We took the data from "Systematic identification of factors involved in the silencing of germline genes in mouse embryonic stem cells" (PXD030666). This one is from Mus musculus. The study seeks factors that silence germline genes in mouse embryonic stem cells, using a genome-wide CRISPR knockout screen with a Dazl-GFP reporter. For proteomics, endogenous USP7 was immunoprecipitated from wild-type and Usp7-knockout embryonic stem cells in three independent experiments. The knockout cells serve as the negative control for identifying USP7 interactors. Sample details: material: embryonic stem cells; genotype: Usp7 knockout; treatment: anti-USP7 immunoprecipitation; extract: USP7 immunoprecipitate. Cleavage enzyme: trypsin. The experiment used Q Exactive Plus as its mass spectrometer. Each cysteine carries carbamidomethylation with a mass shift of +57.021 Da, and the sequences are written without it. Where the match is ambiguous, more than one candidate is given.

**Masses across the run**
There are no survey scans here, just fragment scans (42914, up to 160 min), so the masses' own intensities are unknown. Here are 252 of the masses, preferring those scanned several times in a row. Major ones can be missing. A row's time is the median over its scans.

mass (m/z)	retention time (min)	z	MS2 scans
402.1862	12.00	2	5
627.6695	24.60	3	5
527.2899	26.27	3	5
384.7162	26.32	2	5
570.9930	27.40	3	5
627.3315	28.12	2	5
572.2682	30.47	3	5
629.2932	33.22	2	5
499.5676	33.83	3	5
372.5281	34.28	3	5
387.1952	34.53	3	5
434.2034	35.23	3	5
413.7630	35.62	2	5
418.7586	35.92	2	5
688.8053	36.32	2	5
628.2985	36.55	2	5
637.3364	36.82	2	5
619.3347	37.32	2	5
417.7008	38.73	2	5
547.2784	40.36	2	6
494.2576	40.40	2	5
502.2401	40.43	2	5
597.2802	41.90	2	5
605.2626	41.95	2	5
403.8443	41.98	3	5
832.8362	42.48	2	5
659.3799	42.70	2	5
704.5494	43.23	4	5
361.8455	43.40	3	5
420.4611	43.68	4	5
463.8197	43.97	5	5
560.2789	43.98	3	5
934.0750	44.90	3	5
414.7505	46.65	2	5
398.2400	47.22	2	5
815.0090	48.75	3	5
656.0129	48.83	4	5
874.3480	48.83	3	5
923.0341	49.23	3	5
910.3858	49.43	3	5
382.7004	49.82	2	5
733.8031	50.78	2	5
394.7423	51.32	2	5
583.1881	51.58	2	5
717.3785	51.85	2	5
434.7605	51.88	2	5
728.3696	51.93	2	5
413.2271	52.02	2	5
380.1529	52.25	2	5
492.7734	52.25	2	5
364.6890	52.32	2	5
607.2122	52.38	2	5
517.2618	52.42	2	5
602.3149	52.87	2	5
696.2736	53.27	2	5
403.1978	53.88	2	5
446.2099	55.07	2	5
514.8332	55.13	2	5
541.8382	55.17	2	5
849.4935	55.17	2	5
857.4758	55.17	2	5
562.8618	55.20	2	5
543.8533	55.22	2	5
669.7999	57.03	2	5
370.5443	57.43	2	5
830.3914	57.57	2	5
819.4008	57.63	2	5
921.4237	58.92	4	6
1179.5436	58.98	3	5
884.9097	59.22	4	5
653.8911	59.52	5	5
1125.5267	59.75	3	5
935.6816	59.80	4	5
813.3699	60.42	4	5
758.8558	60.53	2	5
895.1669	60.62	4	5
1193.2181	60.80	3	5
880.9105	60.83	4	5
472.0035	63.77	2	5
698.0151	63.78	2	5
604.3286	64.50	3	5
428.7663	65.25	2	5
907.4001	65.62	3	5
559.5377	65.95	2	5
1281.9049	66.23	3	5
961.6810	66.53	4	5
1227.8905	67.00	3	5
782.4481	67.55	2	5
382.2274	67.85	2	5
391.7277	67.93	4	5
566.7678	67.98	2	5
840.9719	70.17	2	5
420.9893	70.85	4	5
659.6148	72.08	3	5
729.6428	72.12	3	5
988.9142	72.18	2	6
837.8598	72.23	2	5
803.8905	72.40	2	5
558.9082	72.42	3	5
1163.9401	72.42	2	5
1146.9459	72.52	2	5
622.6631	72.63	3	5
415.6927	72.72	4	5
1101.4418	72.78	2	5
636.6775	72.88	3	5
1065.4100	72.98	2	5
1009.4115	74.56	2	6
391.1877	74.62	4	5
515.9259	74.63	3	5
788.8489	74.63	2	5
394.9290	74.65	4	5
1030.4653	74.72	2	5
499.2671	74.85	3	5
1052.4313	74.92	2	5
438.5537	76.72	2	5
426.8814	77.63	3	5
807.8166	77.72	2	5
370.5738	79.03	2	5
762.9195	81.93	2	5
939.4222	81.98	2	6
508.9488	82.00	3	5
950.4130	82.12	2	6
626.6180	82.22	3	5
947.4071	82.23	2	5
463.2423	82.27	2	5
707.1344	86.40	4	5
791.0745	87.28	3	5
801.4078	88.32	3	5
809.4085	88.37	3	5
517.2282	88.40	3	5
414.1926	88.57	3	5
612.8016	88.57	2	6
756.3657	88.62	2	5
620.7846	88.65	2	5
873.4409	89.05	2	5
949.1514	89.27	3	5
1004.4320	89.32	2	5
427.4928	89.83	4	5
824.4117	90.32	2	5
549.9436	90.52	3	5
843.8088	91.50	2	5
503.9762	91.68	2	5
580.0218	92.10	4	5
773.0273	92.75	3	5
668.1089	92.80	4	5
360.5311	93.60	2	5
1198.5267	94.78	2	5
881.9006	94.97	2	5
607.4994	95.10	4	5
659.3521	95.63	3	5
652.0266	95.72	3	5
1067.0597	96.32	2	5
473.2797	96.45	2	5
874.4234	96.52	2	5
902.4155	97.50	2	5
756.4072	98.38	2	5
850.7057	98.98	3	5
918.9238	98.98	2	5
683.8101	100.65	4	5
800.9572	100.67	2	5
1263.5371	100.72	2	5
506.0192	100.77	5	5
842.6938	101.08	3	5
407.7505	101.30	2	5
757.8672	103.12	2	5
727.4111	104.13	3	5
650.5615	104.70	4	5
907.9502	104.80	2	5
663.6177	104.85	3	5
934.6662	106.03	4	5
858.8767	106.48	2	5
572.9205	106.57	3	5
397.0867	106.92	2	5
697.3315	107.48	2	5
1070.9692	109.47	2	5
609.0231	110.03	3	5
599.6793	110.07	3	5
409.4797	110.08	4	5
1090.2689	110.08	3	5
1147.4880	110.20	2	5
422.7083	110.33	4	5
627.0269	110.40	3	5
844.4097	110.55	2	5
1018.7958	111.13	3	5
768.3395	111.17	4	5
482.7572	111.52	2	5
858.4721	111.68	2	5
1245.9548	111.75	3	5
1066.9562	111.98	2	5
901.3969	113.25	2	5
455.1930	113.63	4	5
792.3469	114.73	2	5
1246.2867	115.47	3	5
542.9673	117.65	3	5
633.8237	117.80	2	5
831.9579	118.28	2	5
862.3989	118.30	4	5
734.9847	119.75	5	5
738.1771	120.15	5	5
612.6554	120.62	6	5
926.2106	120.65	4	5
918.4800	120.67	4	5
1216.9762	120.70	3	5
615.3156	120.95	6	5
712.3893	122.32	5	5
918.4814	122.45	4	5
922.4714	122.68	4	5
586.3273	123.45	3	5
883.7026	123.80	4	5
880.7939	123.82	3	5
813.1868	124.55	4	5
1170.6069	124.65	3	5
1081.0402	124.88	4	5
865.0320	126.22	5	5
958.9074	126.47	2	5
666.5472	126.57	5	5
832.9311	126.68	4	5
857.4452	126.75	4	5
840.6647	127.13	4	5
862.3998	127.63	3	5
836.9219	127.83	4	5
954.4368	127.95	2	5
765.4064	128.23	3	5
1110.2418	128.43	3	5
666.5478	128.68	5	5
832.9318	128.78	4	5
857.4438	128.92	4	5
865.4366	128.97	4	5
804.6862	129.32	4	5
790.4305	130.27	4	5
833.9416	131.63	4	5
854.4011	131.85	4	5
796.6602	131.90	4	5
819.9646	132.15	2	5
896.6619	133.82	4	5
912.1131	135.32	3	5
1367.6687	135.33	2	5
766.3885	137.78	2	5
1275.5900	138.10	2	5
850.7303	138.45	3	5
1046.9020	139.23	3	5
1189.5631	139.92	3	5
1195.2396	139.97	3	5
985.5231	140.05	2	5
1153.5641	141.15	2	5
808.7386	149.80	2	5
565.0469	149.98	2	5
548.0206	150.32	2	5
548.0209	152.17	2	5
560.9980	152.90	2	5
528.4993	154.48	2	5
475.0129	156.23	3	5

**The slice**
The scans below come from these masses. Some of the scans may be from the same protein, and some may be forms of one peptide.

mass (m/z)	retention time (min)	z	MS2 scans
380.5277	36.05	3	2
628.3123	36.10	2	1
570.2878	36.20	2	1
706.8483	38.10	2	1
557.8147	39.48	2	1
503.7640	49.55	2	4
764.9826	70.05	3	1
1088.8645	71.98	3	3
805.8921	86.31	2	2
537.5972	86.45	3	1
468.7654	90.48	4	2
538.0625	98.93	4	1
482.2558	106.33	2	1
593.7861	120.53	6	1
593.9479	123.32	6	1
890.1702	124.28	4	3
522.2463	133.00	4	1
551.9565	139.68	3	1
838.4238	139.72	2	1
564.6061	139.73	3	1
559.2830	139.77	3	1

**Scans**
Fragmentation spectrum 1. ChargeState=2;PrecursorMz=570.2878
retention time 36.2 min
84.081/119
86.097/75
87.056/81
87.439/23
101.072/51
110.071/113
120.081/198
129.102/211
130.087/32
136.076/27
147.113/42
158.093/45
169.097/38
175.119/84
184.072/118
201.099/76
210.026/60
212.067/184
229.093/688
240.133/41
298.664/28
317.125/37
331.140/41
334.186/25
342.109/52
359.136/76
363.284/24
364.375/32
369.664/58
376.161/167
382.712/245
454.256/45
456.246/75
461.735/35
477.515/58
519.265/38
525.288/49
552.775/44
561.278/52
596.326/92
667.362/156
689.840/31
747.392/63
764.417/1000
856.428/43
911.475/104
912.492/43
Proposed sequence: NNFPAAAHAAR
Probability: 99%
Source protein: Centrosomal protein of 97 kDa (Cep97, Q9CZ62)
Marked peaks: {"87.056": "a1", "110.071": "immonium H", "120.081": "immonium F", "158.093": "y1-NH3", "169.097": "int. PA", "175.119": "y1", "201.099": "a2", "212.067": "b2-NH3", "229.093": "b2", "240.133": "int. PAA", "298.664": "y6++", "334.186": "y7++", "359.136": "b3-NH3", "376.161": "b3", "382.712": "y8++", "454.256": "y4", "456.246": "y9++", "519.265": "int. PAAAHA", "525.288": "y5", "561.278": "precursor-H2O++", "596.326": "y6", "667.362": "y7", "747.392": "y8-NH3", "764.417": "y8", "911.475": "y9"}

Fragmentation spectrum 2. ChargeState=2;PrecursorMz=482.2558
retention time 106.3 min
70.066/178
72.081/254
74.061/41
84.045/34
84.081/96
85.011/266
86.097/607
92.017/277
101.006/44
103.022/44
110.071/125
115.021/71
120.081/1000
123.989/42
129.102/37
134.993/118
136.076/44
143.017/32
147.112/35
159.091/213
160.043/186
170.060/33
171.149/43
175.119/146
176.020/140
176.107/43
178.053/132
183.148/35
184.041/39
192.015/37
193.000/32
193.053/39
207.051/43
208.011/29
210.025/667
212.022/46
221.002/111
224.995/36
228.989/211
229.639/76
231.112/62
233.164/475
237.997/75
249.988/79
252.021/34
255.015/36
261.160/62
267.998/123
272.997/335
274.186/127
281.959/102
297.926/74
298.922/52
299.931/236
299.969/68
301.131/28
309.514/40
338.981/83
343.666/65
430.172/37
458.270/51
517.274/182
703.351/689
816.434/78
Proposed sequence: FLWNEVR
Probability: 95%
Source protein: Centrosomal protein of 97 kDa (Cep97, Q9CZ62)
Marked peaks: {"72.081": "immonium V", "84.045": "immonium E-H2O", "86.097": "immonium L/I", "120.081": "immonium F", "159.091": "immonium W", "175.119": "y1", "233.164": "a2", "261.160": "b2", "274.186": "y2", "301.131": "int. WN", "343.666": "y5-NH3++", "430.172": "int. WNE", "517.274": "y4", "703.351": "y5", "816.434": "y6"}

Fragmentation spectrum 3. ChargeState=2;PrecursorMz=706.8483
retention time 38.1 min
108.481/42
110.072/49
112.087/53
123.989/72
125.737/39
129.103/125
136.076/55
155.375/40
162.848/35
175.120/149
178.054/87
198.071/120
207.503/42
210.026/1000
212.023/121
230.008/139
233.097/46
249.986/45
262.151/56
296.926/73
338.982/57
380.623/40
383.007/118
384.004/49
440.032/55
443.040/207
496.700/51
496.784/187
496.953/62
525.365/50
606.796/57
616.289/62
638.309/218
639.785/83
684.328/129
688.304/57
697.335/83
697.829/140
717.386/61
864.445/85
Proposed sequence: no peptide assigned

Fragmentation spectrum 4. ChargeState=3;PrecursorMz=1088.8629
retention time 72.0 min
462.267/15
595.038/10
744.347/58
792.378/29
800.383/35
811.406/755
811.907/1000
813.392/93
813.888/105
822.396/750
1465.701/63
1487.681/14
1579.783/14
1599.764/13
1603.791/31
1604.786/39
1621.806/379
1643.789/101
Proposed sequence: no peptide assigned

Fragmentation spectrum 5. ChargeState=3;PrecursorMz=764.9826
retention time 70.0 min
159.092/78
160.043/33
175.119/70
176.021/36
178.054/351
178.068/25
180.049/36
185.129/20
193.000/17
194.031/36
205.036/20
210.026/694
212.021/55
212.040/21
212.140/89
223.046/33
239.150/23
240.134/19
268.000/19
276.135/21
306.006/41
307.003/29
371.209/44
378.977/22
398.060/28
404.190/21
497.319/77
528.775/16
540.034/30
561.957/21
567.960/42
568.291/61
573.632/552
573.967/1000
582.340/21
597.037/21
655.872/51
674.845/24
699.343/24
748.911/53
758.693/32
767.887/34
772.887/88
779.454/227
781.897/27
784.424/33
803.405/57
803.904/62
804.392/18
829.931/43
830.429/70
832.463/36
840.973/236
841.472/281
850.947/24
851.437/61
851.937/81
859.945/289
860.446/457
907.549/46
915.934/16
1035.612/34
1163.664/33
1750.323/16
Proposed sequence: unidentified

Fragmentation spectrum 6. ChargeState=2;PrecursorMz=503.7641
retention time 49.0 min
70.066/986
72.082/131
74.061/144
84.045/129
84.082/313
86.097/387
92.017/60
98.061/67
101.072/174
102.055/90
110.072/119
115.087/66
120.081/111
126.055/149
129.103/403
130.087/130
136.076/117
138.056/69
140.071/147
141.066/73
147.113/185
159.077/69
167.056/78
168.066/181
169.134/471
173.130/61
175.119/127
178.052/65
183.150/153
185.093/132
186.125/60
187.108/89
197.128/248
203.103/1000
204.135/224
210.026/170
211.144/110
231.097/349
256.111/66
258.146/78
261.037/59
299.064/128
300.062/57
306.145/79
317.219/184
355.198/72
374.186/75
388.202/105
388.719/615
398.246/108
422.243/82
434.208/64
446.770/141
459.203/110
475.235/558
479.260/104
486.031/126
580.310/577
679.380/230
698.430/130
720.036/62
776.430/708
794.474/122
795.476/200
Proposed sequence: TEPVTGFQK
Probability: 99%
Source protein: Lipoamide acyltransferase component of branched-chain alpha-keto acid dehydrogenase complex, mitochondrial (Dbt, P53395)
Marked peaks: {"70.066": "immonium P", "72.082": "immonium V", "74.061": "a1", "84.045": "immonium E-H2O", "84.082": "immonium K-NH3", "101.072": "immonium Q", "102.055": "immonium E", "120.081": "immonium F", "129.103": "y1-H2O", "130.087": "y1-NH3", "141.066": "int. TG-H2O", "147.113": "y1", "159.077": "int. TG", "169.134": "int. PV-CO", "197.128": "int. PV", "203.103": "a2", "231.097": "b2", "258.146": "y2-NH3", "306.145": "int. TGF", "355.198": "int. PVTG", "388.719": "y7++", "422.243": "y3", "479.260": "y4", "580.310": "y5", "679.380": "y6", "776.430": "y7"}

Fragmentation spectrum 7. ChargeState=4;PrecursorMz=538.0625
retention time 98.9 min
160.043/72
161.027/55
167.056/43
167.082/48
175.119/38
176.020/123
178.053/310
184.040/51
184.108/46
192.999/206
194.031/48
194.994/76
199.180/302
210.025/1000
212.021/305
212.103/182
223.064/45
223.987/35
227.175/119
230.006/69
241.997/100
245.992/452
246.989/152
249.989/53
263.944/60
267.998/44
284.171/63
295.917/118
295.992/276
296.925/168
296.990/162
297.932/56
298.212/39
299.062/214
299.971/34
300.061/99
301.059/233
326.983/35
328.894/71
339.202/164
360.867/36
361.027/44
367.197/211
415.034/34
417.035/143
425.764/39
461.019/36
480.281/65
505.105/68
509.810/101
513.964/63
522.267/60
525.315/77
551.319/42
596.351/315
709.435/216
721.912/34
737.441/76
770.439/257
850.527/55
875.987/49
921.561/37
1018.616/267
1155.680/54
Proposed sequence: LIATPNPTSVHPALGAHLIAR
Probability: 99%
Source protein: RNA-binding protein with multiple splicing 2 (Rbpms2, Q8VC52)
Marked peaks: {"175.119": "y1", "199.180": "a2", "227.175": "b2", "298.212": "b3", "425.764": "y8++", "509.810": "y10++", "513.964": "y15+++", "721.912": "y14++", "737.441": "y7", "770.439": "y15++", "850.527": "y8", "875.987": "y17++", "921.561": "y9", "1018.616": "y10", "1155.680": "y11"}

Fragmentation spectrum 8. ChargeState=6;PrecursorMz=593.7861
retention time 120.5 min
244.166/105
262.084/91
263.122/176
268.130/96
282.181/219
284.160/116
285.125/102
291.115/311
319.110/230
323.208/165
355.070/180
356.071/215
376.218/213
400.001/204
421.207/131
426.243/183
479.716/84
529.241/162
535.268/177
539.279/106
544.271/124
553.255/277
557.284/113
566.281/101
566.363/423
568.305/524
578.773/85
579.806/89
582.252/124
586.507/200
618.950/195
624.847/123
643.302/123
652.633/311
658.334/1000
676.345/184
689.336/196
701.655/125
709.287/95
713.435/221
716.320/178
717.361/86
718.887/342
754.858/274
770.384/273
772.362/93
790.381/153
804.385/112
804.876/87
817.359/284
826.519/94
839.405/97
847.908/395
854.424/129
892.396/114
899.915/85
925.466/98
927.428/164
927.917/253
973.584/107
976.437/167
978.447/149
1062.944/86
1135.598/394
Proposed sequence: LSVPTSEWQRGDVFTCSVMHEALHNHYTQK
Probability: 90%
Marked peaks: {"282.181": "b3-H2O", "284.160": "int. SVP", "376.218": "y3", "539.279": "y4", "618.950": "y15+++", "652.633": "y16+++", "658.334": "y5-H2O", "676.345": "y5", "689.336": "y11++", "701.655": "y17+++", "754.858": "y12++", "772.362": "y6-H2O", "790.381": "y6", "804.385": "y13++", "839.405": "y14-NH3++", "847.908": "y14++", "927.428": "y7", "927.917": "y15++", "978.447": "y16++"}

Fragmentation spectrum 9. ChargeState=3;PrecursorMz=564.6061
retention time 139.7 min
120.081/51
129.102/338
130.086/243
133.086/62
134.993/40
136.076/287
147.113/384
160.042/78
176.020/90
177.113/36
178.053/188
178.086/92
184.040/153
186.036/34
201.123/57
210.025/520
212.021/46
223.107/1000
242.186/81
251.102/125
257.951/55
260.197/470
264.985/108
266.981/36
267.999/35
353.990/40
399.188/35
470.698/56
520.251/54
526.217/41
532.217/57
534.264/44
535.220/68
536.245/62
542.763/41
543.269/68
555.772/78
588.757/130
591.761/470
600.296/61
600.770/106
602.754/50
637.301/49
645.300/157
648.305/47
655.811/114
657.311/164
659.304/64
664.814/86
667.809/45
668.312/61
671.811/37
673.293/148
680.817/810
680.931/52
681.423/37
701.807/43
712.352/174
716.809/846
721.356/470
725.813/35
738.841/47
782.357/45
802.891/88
Proposed sequence: SYLENPAFMLLDLK with a calcium ion in place of two protons (+37.947 Da) (unlocalised)
Probability: 90%
Source protein: Lipoamide acyltransferase component of branched-chain alpha-keto acid dehydrogenase complex, mitochondrial (Dbt, P53395)
Marked peaks: {"120.081": "immonium F", "129.102": "y1-H2O", "130.086": "y1-NH3", "136.076": "immonium Y", "147.113": "y1", "223.107": "a2", "242.186": "y2-H2O", "251.102": "b2", "260.197": "y2", "534.264": "y9-H2O++", "543.269": "y9++", "600.296": "y10++", "655.811": "y11-H2O++", "664.814": "y11++", "712.352": "y12-H2O++", "721.356": "y12++", "802.891": "y13++"}

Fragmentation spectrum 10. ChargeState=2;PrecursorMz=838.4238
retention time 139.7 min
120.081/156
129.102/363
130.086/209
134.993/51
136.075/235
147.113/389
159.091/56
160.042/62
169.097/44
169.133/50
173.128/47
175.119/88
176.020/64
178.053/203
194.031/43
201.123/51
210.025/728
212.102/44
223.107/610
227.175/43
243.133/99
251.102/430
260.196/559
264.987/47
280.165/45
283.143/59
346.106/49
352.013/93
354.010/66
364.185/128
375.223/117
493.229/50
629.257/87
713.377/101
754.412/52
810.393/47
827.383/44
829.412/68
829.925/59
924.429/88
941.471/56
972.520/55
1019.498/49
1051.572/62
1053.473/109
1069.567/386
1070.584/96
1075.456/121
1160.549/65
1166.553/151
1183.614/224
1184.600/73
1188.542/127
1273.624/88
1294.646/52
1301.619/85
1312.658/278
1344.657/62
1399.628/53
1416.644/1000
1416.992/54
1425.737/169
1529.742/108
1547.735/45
Proposed sequence: unidentified

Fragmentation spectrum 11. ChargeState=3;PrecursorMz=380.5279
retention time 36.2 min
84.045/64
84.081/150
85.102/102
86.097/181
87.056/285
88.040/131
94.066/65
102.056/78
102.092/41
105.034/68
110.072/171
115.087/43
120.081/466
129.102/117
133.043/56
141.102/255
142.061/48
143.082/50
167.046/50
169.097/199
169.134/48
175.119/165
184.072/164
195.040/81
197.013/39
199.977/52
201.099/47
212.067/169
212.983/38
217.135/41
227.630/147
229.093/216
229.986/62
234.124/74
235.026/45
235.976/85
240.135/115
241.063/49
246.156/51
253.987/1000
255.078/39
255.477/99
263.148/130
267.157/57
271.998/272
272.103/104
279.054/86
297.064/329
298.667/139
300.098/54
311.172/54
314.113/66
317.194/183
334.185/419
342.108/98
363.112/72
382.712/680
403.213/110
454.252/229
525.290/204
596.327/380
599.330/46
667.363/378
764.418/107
The same neutral mass as scan 1, at another charge and at about the same time. Recurring here: that scan's y4, y5, y6, y6++, y7, y7++, y8 and y8++.
Proposed sequence: NNFPAAAHAAR
Probability: 99%
Source protein: Centrosomal protein of 97 kDa (Cep97, Q9CZ62)
Marked peaks: {"87.056": "a1", "110.072": "immonium H", "115.087": "int. AA-CO", "120.081": "immonium F", "141.102": "int. PA-CO", "143.082": "int. AA", "169.097": "int. PA", "175.119": "y1", "201.099": "a2", "212.067": "b2-NH3", "227.630": "y4++", "229.093": "b2", "240.135": "int. PAA", "246.156": "y2", "255.477": "y8+++", "263.148": "y5++", "298.667": "y6++", "311.172": "int. PAAA", "317.194": "y3", "334.185": "y7++", "382.712": "y8++", "454.252": "y4", "525.290": "y5", "596.327": "y6", "667.363": "y7", "764.418": "y8"}

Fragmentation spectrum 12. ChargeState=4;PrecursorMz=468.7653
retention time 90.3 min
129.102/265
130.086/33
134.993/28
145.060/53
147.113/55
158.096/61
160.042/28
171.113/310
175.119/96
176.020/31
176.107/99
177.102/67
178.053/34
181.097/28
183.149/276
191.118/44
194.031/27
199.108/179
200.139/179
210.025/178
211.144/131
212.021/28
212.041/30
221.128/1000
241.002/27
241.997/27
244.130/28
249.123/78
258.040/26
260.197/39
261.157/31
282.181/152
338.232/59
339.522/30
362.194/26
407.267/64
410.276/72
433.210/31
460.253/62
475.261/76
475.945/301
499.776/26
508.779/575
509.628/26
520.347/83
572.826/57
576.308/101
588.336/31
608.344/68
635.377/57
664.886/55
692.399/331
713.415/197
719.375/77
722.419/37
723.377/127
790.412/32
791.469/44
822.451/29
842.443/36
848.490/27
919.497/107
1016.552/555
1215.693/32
Proposed sequence: TFPTPIAKPPVFTGKDR
Probability: 99%
Source protein: Lipoamide acyltransferase component of branched-chain alpha-keto acid dehydrogenase complex, mitochondrial (Dbt, P53395)
Marked peaks: {"171.113": "int. PT-CO", "175.119": "y1", "181.097": "int. PT-H2O", "183.149": "int. PI-CO", "199.108": "int. PT", "200.139": "int. AK", "211.144": "int. PI", "221.128": "a2", "244.130": "int. KD", "249.123": "b2", "282.181": "int. PIA", "339.522": "y9+++", "362.194": "y6++", "410.276": "int. PIAK", "460.253": "y8++", "475.261": "y4", "475.945": "y13+++", "499.776": "y9-H2O++", "508.779": "y9++", "509.628": "y14+++", "572.826": "y10++", "576.308": "y5", "608.344": "y11++", "664.886": "y12++", "713.415": "y13++", "723.377": "y6", "822.451": "y7", "919.497": "y8", "1016.552": "y9", "1215.693": "y11"}

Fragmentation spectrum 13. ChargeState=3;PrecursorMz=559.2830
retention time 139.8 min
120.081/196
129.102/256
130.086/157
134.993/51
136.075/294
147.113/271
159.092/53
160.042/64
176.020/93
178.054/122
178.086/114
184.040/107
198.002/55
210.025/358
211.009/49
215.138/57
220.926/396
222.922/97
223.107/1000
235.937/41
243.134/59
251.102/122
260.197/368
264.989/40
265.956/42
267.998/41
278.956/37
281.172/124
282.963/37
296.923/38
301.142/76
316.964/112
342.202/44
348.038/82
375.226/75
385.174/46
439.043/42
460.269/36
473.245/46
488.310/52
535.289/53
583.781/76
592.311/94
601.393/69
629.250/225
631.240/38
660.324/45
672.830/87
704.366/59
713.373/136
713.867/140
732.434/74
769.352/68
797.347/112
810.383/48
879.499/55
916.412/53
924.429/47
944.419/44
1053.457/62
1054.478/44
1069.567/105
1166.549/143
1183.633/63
Proposed sequence: unidentified

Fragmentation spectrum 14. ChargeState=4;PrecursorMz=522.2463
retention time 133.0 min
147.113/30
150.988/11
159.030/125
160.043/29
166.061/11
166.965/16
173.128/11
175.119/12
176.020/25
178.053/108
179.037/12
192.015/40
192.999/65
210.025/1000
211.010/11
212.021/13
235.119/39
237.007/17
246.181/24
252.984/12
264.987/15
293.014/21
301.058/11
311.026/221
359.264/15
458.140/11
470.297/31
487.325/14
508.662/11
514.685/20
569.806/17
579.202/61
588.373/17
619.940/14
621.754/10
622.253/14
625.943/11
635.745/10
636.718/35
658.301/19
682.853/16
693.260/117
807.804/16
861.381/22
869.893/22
Proposed sequence: IPHFGYCDEIDLTQLVK, carrying a calcium ion in place of two protons (+37.947 Da) at an undetermined site
Probability: 90%
Source protein: Lipoamide acyltransferase component of branched-chain alpha-keto acid dehydrogenase complex, mitochondrial (Dbt, P53395)
Marked peaks: {"147.113": "y1", "246.181": "y2", "359.264": "y3", "470.297": "y4-NH3", "487.325": "y4", "514.685": "b8++", "579.202": "b9++", "588.373": "y5", "625.943": "y15+++", "635.745": "b10++", "658.301": "y16+++", "693.260": "b11++", "861.381": "y14-NH3++", "869.893": "y14++"}

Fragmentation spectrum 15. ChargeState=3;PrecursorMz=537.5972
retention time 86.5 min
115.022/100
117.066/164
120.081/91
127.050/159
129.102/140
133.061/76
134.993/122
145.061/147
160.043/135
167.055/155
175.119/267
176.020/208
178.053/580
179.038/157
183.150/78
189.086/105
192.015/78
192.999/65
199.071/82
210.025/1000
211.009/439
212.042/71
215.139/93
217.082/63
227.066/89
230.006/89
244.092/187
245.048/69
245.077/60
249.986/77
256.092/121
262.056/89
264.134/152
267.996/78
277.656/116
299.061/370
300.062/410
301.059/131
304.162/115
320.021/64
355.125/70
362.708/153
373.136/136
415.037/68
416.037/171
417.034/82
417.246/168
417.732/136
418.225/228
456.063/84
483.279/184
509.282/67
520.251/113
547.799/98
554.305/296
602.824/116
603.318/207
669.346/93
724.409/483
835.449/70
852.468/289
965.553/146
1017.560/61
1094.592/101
Proposed sequence: GSEDQELQGLHLER
Probability: 99%
Source protein: Unconventional myosin-Ig (Myo1g, Q5SUA5)
Marked peaks: {"117.066": "a2", "127.050": "b2-H2O", "145.061": "b2", "175.119": "y1", "256.092": "b3-H2O", "277.656": "y4++", "304.162": "y2", "355.125": "int. EDQ-H2O", "362.708": "y6++", "373.136": "int. EDQ", "417.246": "y3", "417.732": "y7-H2O++", "418.225": "y7-NH3++", "483.279": "y8++", "547.799": "y9++", "554.305": "y4", "602.824": "y10-H2O++", "603.318": "y10-NH3++", "669.346": "y11++", "724.409": "y6", "835.449": "y7-NH3", "852.468": "y7", "965.553": "y8", "1094.592": "y9"}

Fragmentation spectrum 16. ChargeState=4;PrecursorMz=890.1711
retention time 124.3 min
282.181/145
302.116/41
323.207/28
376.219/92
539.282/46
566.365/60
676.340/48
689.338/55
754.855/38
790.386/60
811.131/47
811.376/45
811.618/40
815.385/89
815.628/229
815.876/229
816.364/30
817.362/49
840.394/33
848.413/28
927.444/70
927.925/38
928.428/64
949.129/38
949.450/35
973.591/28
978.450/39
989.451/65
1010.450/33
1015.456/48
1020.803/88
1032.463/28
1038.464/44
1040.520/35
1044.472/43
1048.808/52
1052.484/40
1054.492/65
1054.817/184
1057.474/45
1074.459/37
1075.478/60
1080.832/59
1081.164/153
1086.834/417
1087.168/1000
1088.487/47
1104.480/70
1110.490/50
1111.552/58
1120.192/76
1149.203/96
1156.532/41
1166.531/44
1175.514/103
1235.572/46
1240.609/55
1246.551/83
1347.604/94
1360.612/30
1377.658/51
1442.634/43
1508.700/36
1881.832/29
Same neutral mass as scan 8, in a different charge state, but 4 min later. The peaks in common include scan 8's y4, y5, y6, y7, y11++, y12++, y15++ and y16++.
Proposed sequence: LSVPTSEWQRGDVFTCSVMHEALHNHYTQK
Probability: 99%
Marked peaks: {"282.181": "b3-H2O", "376.219": "y3", "539.282": "y4", "676.340": "y5", "689.338": "y11++", "754.855": "y12++", "790.386": "y6", "816.364": "b21+++", "927.444": "y7", "927.925": "y15++", "928.428": "y15++ isotope", "978.450": "y16++", "1020.803": "y25+++", "1040.520": "y8", "1054.492": "y26+++", "1054.817": "y26+++ isotope", "1086.834": "y27+++", "1087.168": "y27+++ isotope", "1111.552": "y9", "1240.609": "y10", "1377.658": "y11", "1508.700": "y12"}

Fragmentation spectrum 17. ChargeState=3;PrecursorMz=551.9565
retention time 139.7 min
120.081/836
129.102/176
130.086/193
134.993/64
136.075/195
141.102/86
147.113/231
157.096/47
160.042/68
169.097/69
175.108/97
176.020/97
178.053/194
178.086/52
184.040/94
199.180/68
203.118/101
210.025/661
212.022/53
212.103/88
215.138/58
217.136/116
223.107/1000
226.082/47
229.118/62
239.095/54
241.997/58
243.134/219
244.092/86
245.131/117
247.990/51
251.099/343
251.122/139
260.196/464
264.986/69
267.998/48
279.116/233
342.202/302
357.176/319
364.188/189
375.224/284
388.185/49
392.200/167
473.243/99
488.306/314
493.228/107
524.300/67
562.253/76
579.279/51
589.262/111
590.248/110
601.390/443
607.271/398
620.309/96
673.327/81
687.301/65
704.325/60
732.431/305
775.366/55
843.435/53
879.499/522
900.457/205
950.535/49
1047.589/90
Against scan 9, the neutral mass is about 37.95 Da lighter. The peaks in common include scan 9's b2, y1 and y2. Moved by the same mass, divided by the ion's charge: scan 9's y9++ to 524.300.
Proposed sequence: SYLENPAFMLLDLK
Probability: 99%
Source protein: Lipoamide acyltransferase component of branched-chain alpha-keto acid dehydrogenase complex, mitochondrial (Dbt, P53395)
Marked peaks: {"120.081": "immonium F", "129.102": "y1-H2O", "130.086": "y1-NH3", "136.075": "immonium Y", "141.102": "int. PA-CO", "147.113": "y1", "169.097": "int. PA", "212.103": "int. NP", "215.138": "int. LE-CO", "217.136": "int. ML-CO", "223.107": "a2", "226.082": "int. EN-H2O", "229.118": "int. LD", "243.134": "int. LE", "244.092": "int. EN", "245.131": "int. ML", "251.099": "b2", "251.122": "int. FM-CO", "260.196": "y2", "279.116": "int. FM", "342.202": "int. LLD", "357.176": "int. LEN", "364.188": "b3", "375.224": "y3", "392.200": "int. FML", "473.243": "int. MLLD", "488.306": "y4", "493.228": "b4", "524.300": "y9++", "579.279": "a5", "589.262": "b5-H2O", "590.248": "b5-NH3", "601.390": "y5", "607.271": "b5", "687.301": "b6-NH3", "704.325": "b6", "732.431": "y6", "775.366": "b7", "879.499": "y7", "950.535": "y8", "1047.589": "y9"}

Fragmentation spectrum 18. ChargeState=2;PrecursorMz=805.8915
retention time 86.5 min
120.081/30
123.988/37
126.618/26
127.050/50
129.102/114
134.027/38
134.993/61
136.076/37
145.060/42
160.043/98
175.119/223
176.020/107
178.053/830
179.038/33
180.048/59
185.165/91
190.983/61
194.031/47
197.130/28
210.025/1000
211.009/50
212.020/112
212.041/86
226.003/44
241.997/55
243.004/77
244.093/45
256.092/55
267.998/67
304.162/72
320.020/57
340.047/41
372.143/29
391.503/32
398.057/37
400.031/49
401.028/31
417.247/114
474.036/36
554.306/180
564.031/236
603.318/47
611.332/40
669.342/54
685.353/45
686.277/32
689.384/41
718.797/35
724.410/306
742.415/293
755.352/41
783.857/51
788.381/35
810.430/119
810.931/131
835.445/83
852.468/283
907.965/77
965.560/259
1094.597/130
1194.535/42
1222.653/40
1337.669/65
The same neutral mass as scan 15, at another charge and at about the same time. The peaks in common include scan 15's y2, y3, y4, y6, y7, y8, y9 and y11++.
Proposed sequence: GSEDQELQGLHLER
Probability: 99%
Source protein: Unconventional myosin-Ig (Myo1g, Q5SUA5)
Marked peaks: {"127.050": "b2-H2O", "145.060": "b2", "175.119": "y1", "256.092": "b3-H2O", "304.162": "y2", "417.247": "y3", "554.306": "y4", "603.318": "y10-NH3++", "669.342": "y11++", "724.410": "y6", "835.445": "y7-NH3", "852.468": "y7", "965.560": "y8", "1094.597": "y9", "1194.535": "b11", "1222.653": "y10", "1337.669": "y11"}

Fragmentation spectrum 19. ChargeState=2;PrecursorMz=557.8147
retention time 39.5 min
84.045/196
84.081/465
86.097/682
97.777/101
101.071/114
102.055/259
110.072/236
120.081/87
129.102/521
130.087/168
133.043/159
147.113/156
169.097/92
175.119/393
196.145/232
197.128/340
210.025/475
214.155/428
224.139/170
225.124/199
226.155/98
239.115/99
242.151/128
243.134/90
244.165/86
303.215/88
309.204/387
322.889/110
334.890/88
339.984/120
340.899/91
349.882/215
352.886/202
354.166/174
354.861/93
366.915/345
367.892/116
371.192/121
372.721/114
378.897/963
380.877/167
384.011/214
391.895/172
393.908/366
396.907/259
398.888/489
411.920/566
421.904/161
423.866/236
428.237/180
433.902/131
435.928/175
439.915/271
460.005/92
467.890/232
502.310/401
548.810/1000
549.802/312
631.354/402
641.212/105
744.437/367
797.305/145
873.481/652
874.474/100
Proposed sequence: QLELEAQKR
Probability: 99%
Source protein: TBC1 domain family member 31 (Tbc1d31, Q6NXY1)
Marked peaks: {"84.045": "immonium E-H2O", "84.081": "immonium K-NH3", "86.097": "immonium L/I", "101.071": "a1", "102.055": "immonium E", "175.119": "y1", "214.155": "a2", "224.139": "b2-H2O", "225.124": "b2-NH3", "242.151": "b2", "303.215": "y2", "354.166": "b3-NH3", "371.192": "b3", "372.721": "y6++", "428.237": "y7-H2O++", "502.310": "y4", "548.810": "precursor-H2O++", "631.354": "y5", "744.437": "y6", "873.481": "y7"}

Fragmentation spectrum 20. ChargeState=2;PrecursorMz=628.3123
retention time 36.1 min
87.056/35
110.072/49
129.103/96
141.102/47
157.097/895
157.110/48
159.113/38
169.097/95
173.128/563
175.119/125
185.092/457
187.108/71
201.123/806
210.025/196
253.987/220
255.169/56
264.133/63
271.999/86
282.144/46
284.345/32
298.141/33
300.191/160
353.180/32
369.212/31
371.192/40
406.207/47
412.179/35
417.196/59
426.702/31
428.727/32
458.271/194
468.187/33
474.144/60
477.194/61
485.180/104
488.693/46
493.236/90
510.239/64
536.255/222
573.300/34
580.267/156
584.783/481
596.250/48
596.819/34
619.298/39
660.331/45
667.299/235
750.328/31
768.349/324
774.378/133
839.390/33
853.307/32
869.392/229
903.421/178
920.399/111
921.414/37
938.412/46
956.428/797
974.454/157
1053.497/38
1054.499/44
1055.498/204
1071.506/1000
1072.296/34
Proposed sequence: SLVSTTSSSGSSR
Probability: 99%
Source protein: Pleckstrin homology domain-containing family G member 3 (Plekhg3, Q4VAC9)
Marked peaks: {"157.110": "y1-H2O", "159.113": "int. VS-CO", "169.097": "int. VS-H2O", "173.128": "a2", "175.119": "y1", "187.108": "int. VS", "201.123": "b2", "300.191": "b3", "369.212": "b4-H2O", "406.207": "y4", "493.236": "y5", "580.267": "y6", "619.298": "precursor-H2O++", "667.299": "y7", "750.328": "y8-H2O", "768.349": "y8", "869.392": "y9", "938.412": "y10-H2O", "956.428": "y10", "1055.498": "y11"}
Apparently also in the isolation window: SPPAENSDSPVR, charge 2, m/z 628.30; its peaks: b2 185.092, b3 282.144, b4 353.180, y4 458.271, y5 573.300, y6 660.331, y7 774.378, y8 903.421, y9 974.454, y10 1071.506

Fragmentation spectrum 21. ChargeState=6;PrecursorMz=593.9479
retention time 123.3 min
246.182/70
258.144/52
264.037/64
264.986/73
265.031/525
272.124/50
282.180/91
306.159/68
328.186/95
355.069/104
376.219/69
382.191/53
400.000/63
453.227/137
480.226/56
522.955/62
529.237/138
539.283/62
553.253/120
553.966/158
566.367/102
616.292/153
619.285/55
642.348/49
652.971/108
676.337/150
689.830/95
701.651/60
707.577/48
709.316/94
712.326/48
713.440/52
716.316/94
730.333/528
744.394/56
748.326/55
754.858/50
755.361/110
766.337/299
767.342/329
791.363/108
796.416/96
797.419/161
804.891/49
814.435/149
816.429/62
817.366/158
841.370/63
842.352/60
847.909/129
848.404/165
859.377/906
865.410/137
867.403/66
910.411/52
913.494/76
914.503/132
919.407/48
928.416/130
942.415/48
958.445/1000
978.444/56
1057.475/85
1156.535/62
Against scan 8, the neutral mass is about 0.97 Da heavier. Shared peaks include that scan's y3, y4 and y5. Shifted by that mass, divided by the ion's charge: that scan's y6 to 791.363, y7 to 928.416, y11++ to 689.830, y12++ to 755.361, y14++ to 848.404.
Proposed sequence: LSVPTSEWQRGDVFTCSVMHEALHN(deam)HYTQK
Probability: 85%
Marked peaks: {"258.144": "y2-NH3", "282.180": "b3-H2O", "376.219": "y3", "539.283": "y4", "619.285": "y15+++", "652.971": "y16+++", "676.337": "y5", "689.830": "y11++", "755.361": "y12++", "791.363": "y6", "804.891": "y13++", "848.404": "y14++", "910.411": "y7-H2O", "919.407": "y15-H2O++", "928.416": "y7"}

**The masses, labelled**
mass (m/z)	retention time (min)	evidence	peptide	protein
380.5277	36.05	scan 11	NNFPAAAHAAR	Cep97
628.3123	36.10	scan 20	SLVSTTSSSGSSR	Plekhg3
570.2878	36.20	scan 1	NNFPAAAHAAR	Cep97
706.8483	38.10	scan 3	not assigned	-
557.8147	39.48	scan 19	QLELEAQKR	Tbc1d31
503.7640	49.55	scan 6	TEPVTGFQK	Dbt
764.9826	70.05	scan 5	not assigned	-
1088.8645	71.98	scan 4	not assigned	-
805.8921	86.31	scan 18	GSEDQELQGLHLER	Myo1g
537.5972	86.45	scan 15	GSEDQELQGLHLER	Myo1g
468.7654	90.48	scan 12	TFPTPIAKPPVFTGKDR	Dbt
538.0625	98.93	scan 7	LIATPNPTSVHPALGAHLIAR	Rbpms2
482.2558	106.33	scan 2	FLWNEVR	Cep97
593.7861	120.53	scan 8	LSVPTSEWQRGDVFTCSVMHEALHNHYTQK	-
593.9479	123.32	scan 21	LSVPTSEWQRGDVFTCSVMHEALHN(deam)HYTQK	-
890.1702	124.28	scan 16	LSVPTSEWQRGDVFTCSVMHEALHNHYTQK	-
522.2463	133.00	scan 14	IPHFGYCDEIDLTQLVK with a calcium ion in place of two protons (+37.947 Da) (unlocalised)	Dbt
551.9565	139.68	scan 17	SYLENPAFMLLDLK	Dbt
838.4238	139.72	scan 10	not assigned	-
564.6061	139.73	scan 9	SYLENPAFMLLDLK plus a calcium ion in place of two protons (+37.947 Da), site not determined	Dbt
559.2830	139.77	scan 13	not assigned	-

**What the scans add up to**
- Scans 1, 2 and 11: 2 peptides of Centrosomal protein of 97 kDa (Cep97, Q9CZ62). These scans cover residues 363-373 and 619-625 of its 856 residues.
- Scans 6, 9, 12, 14 and 17: 4 peptides of Lipoamide acyltransferase component of branched-chain alpha-keto acid dehydrogenase complex, mitochondrial (Dbt, P53395). These scans cover residues 236-261, 273-289 and 469-482 of its 482 residues.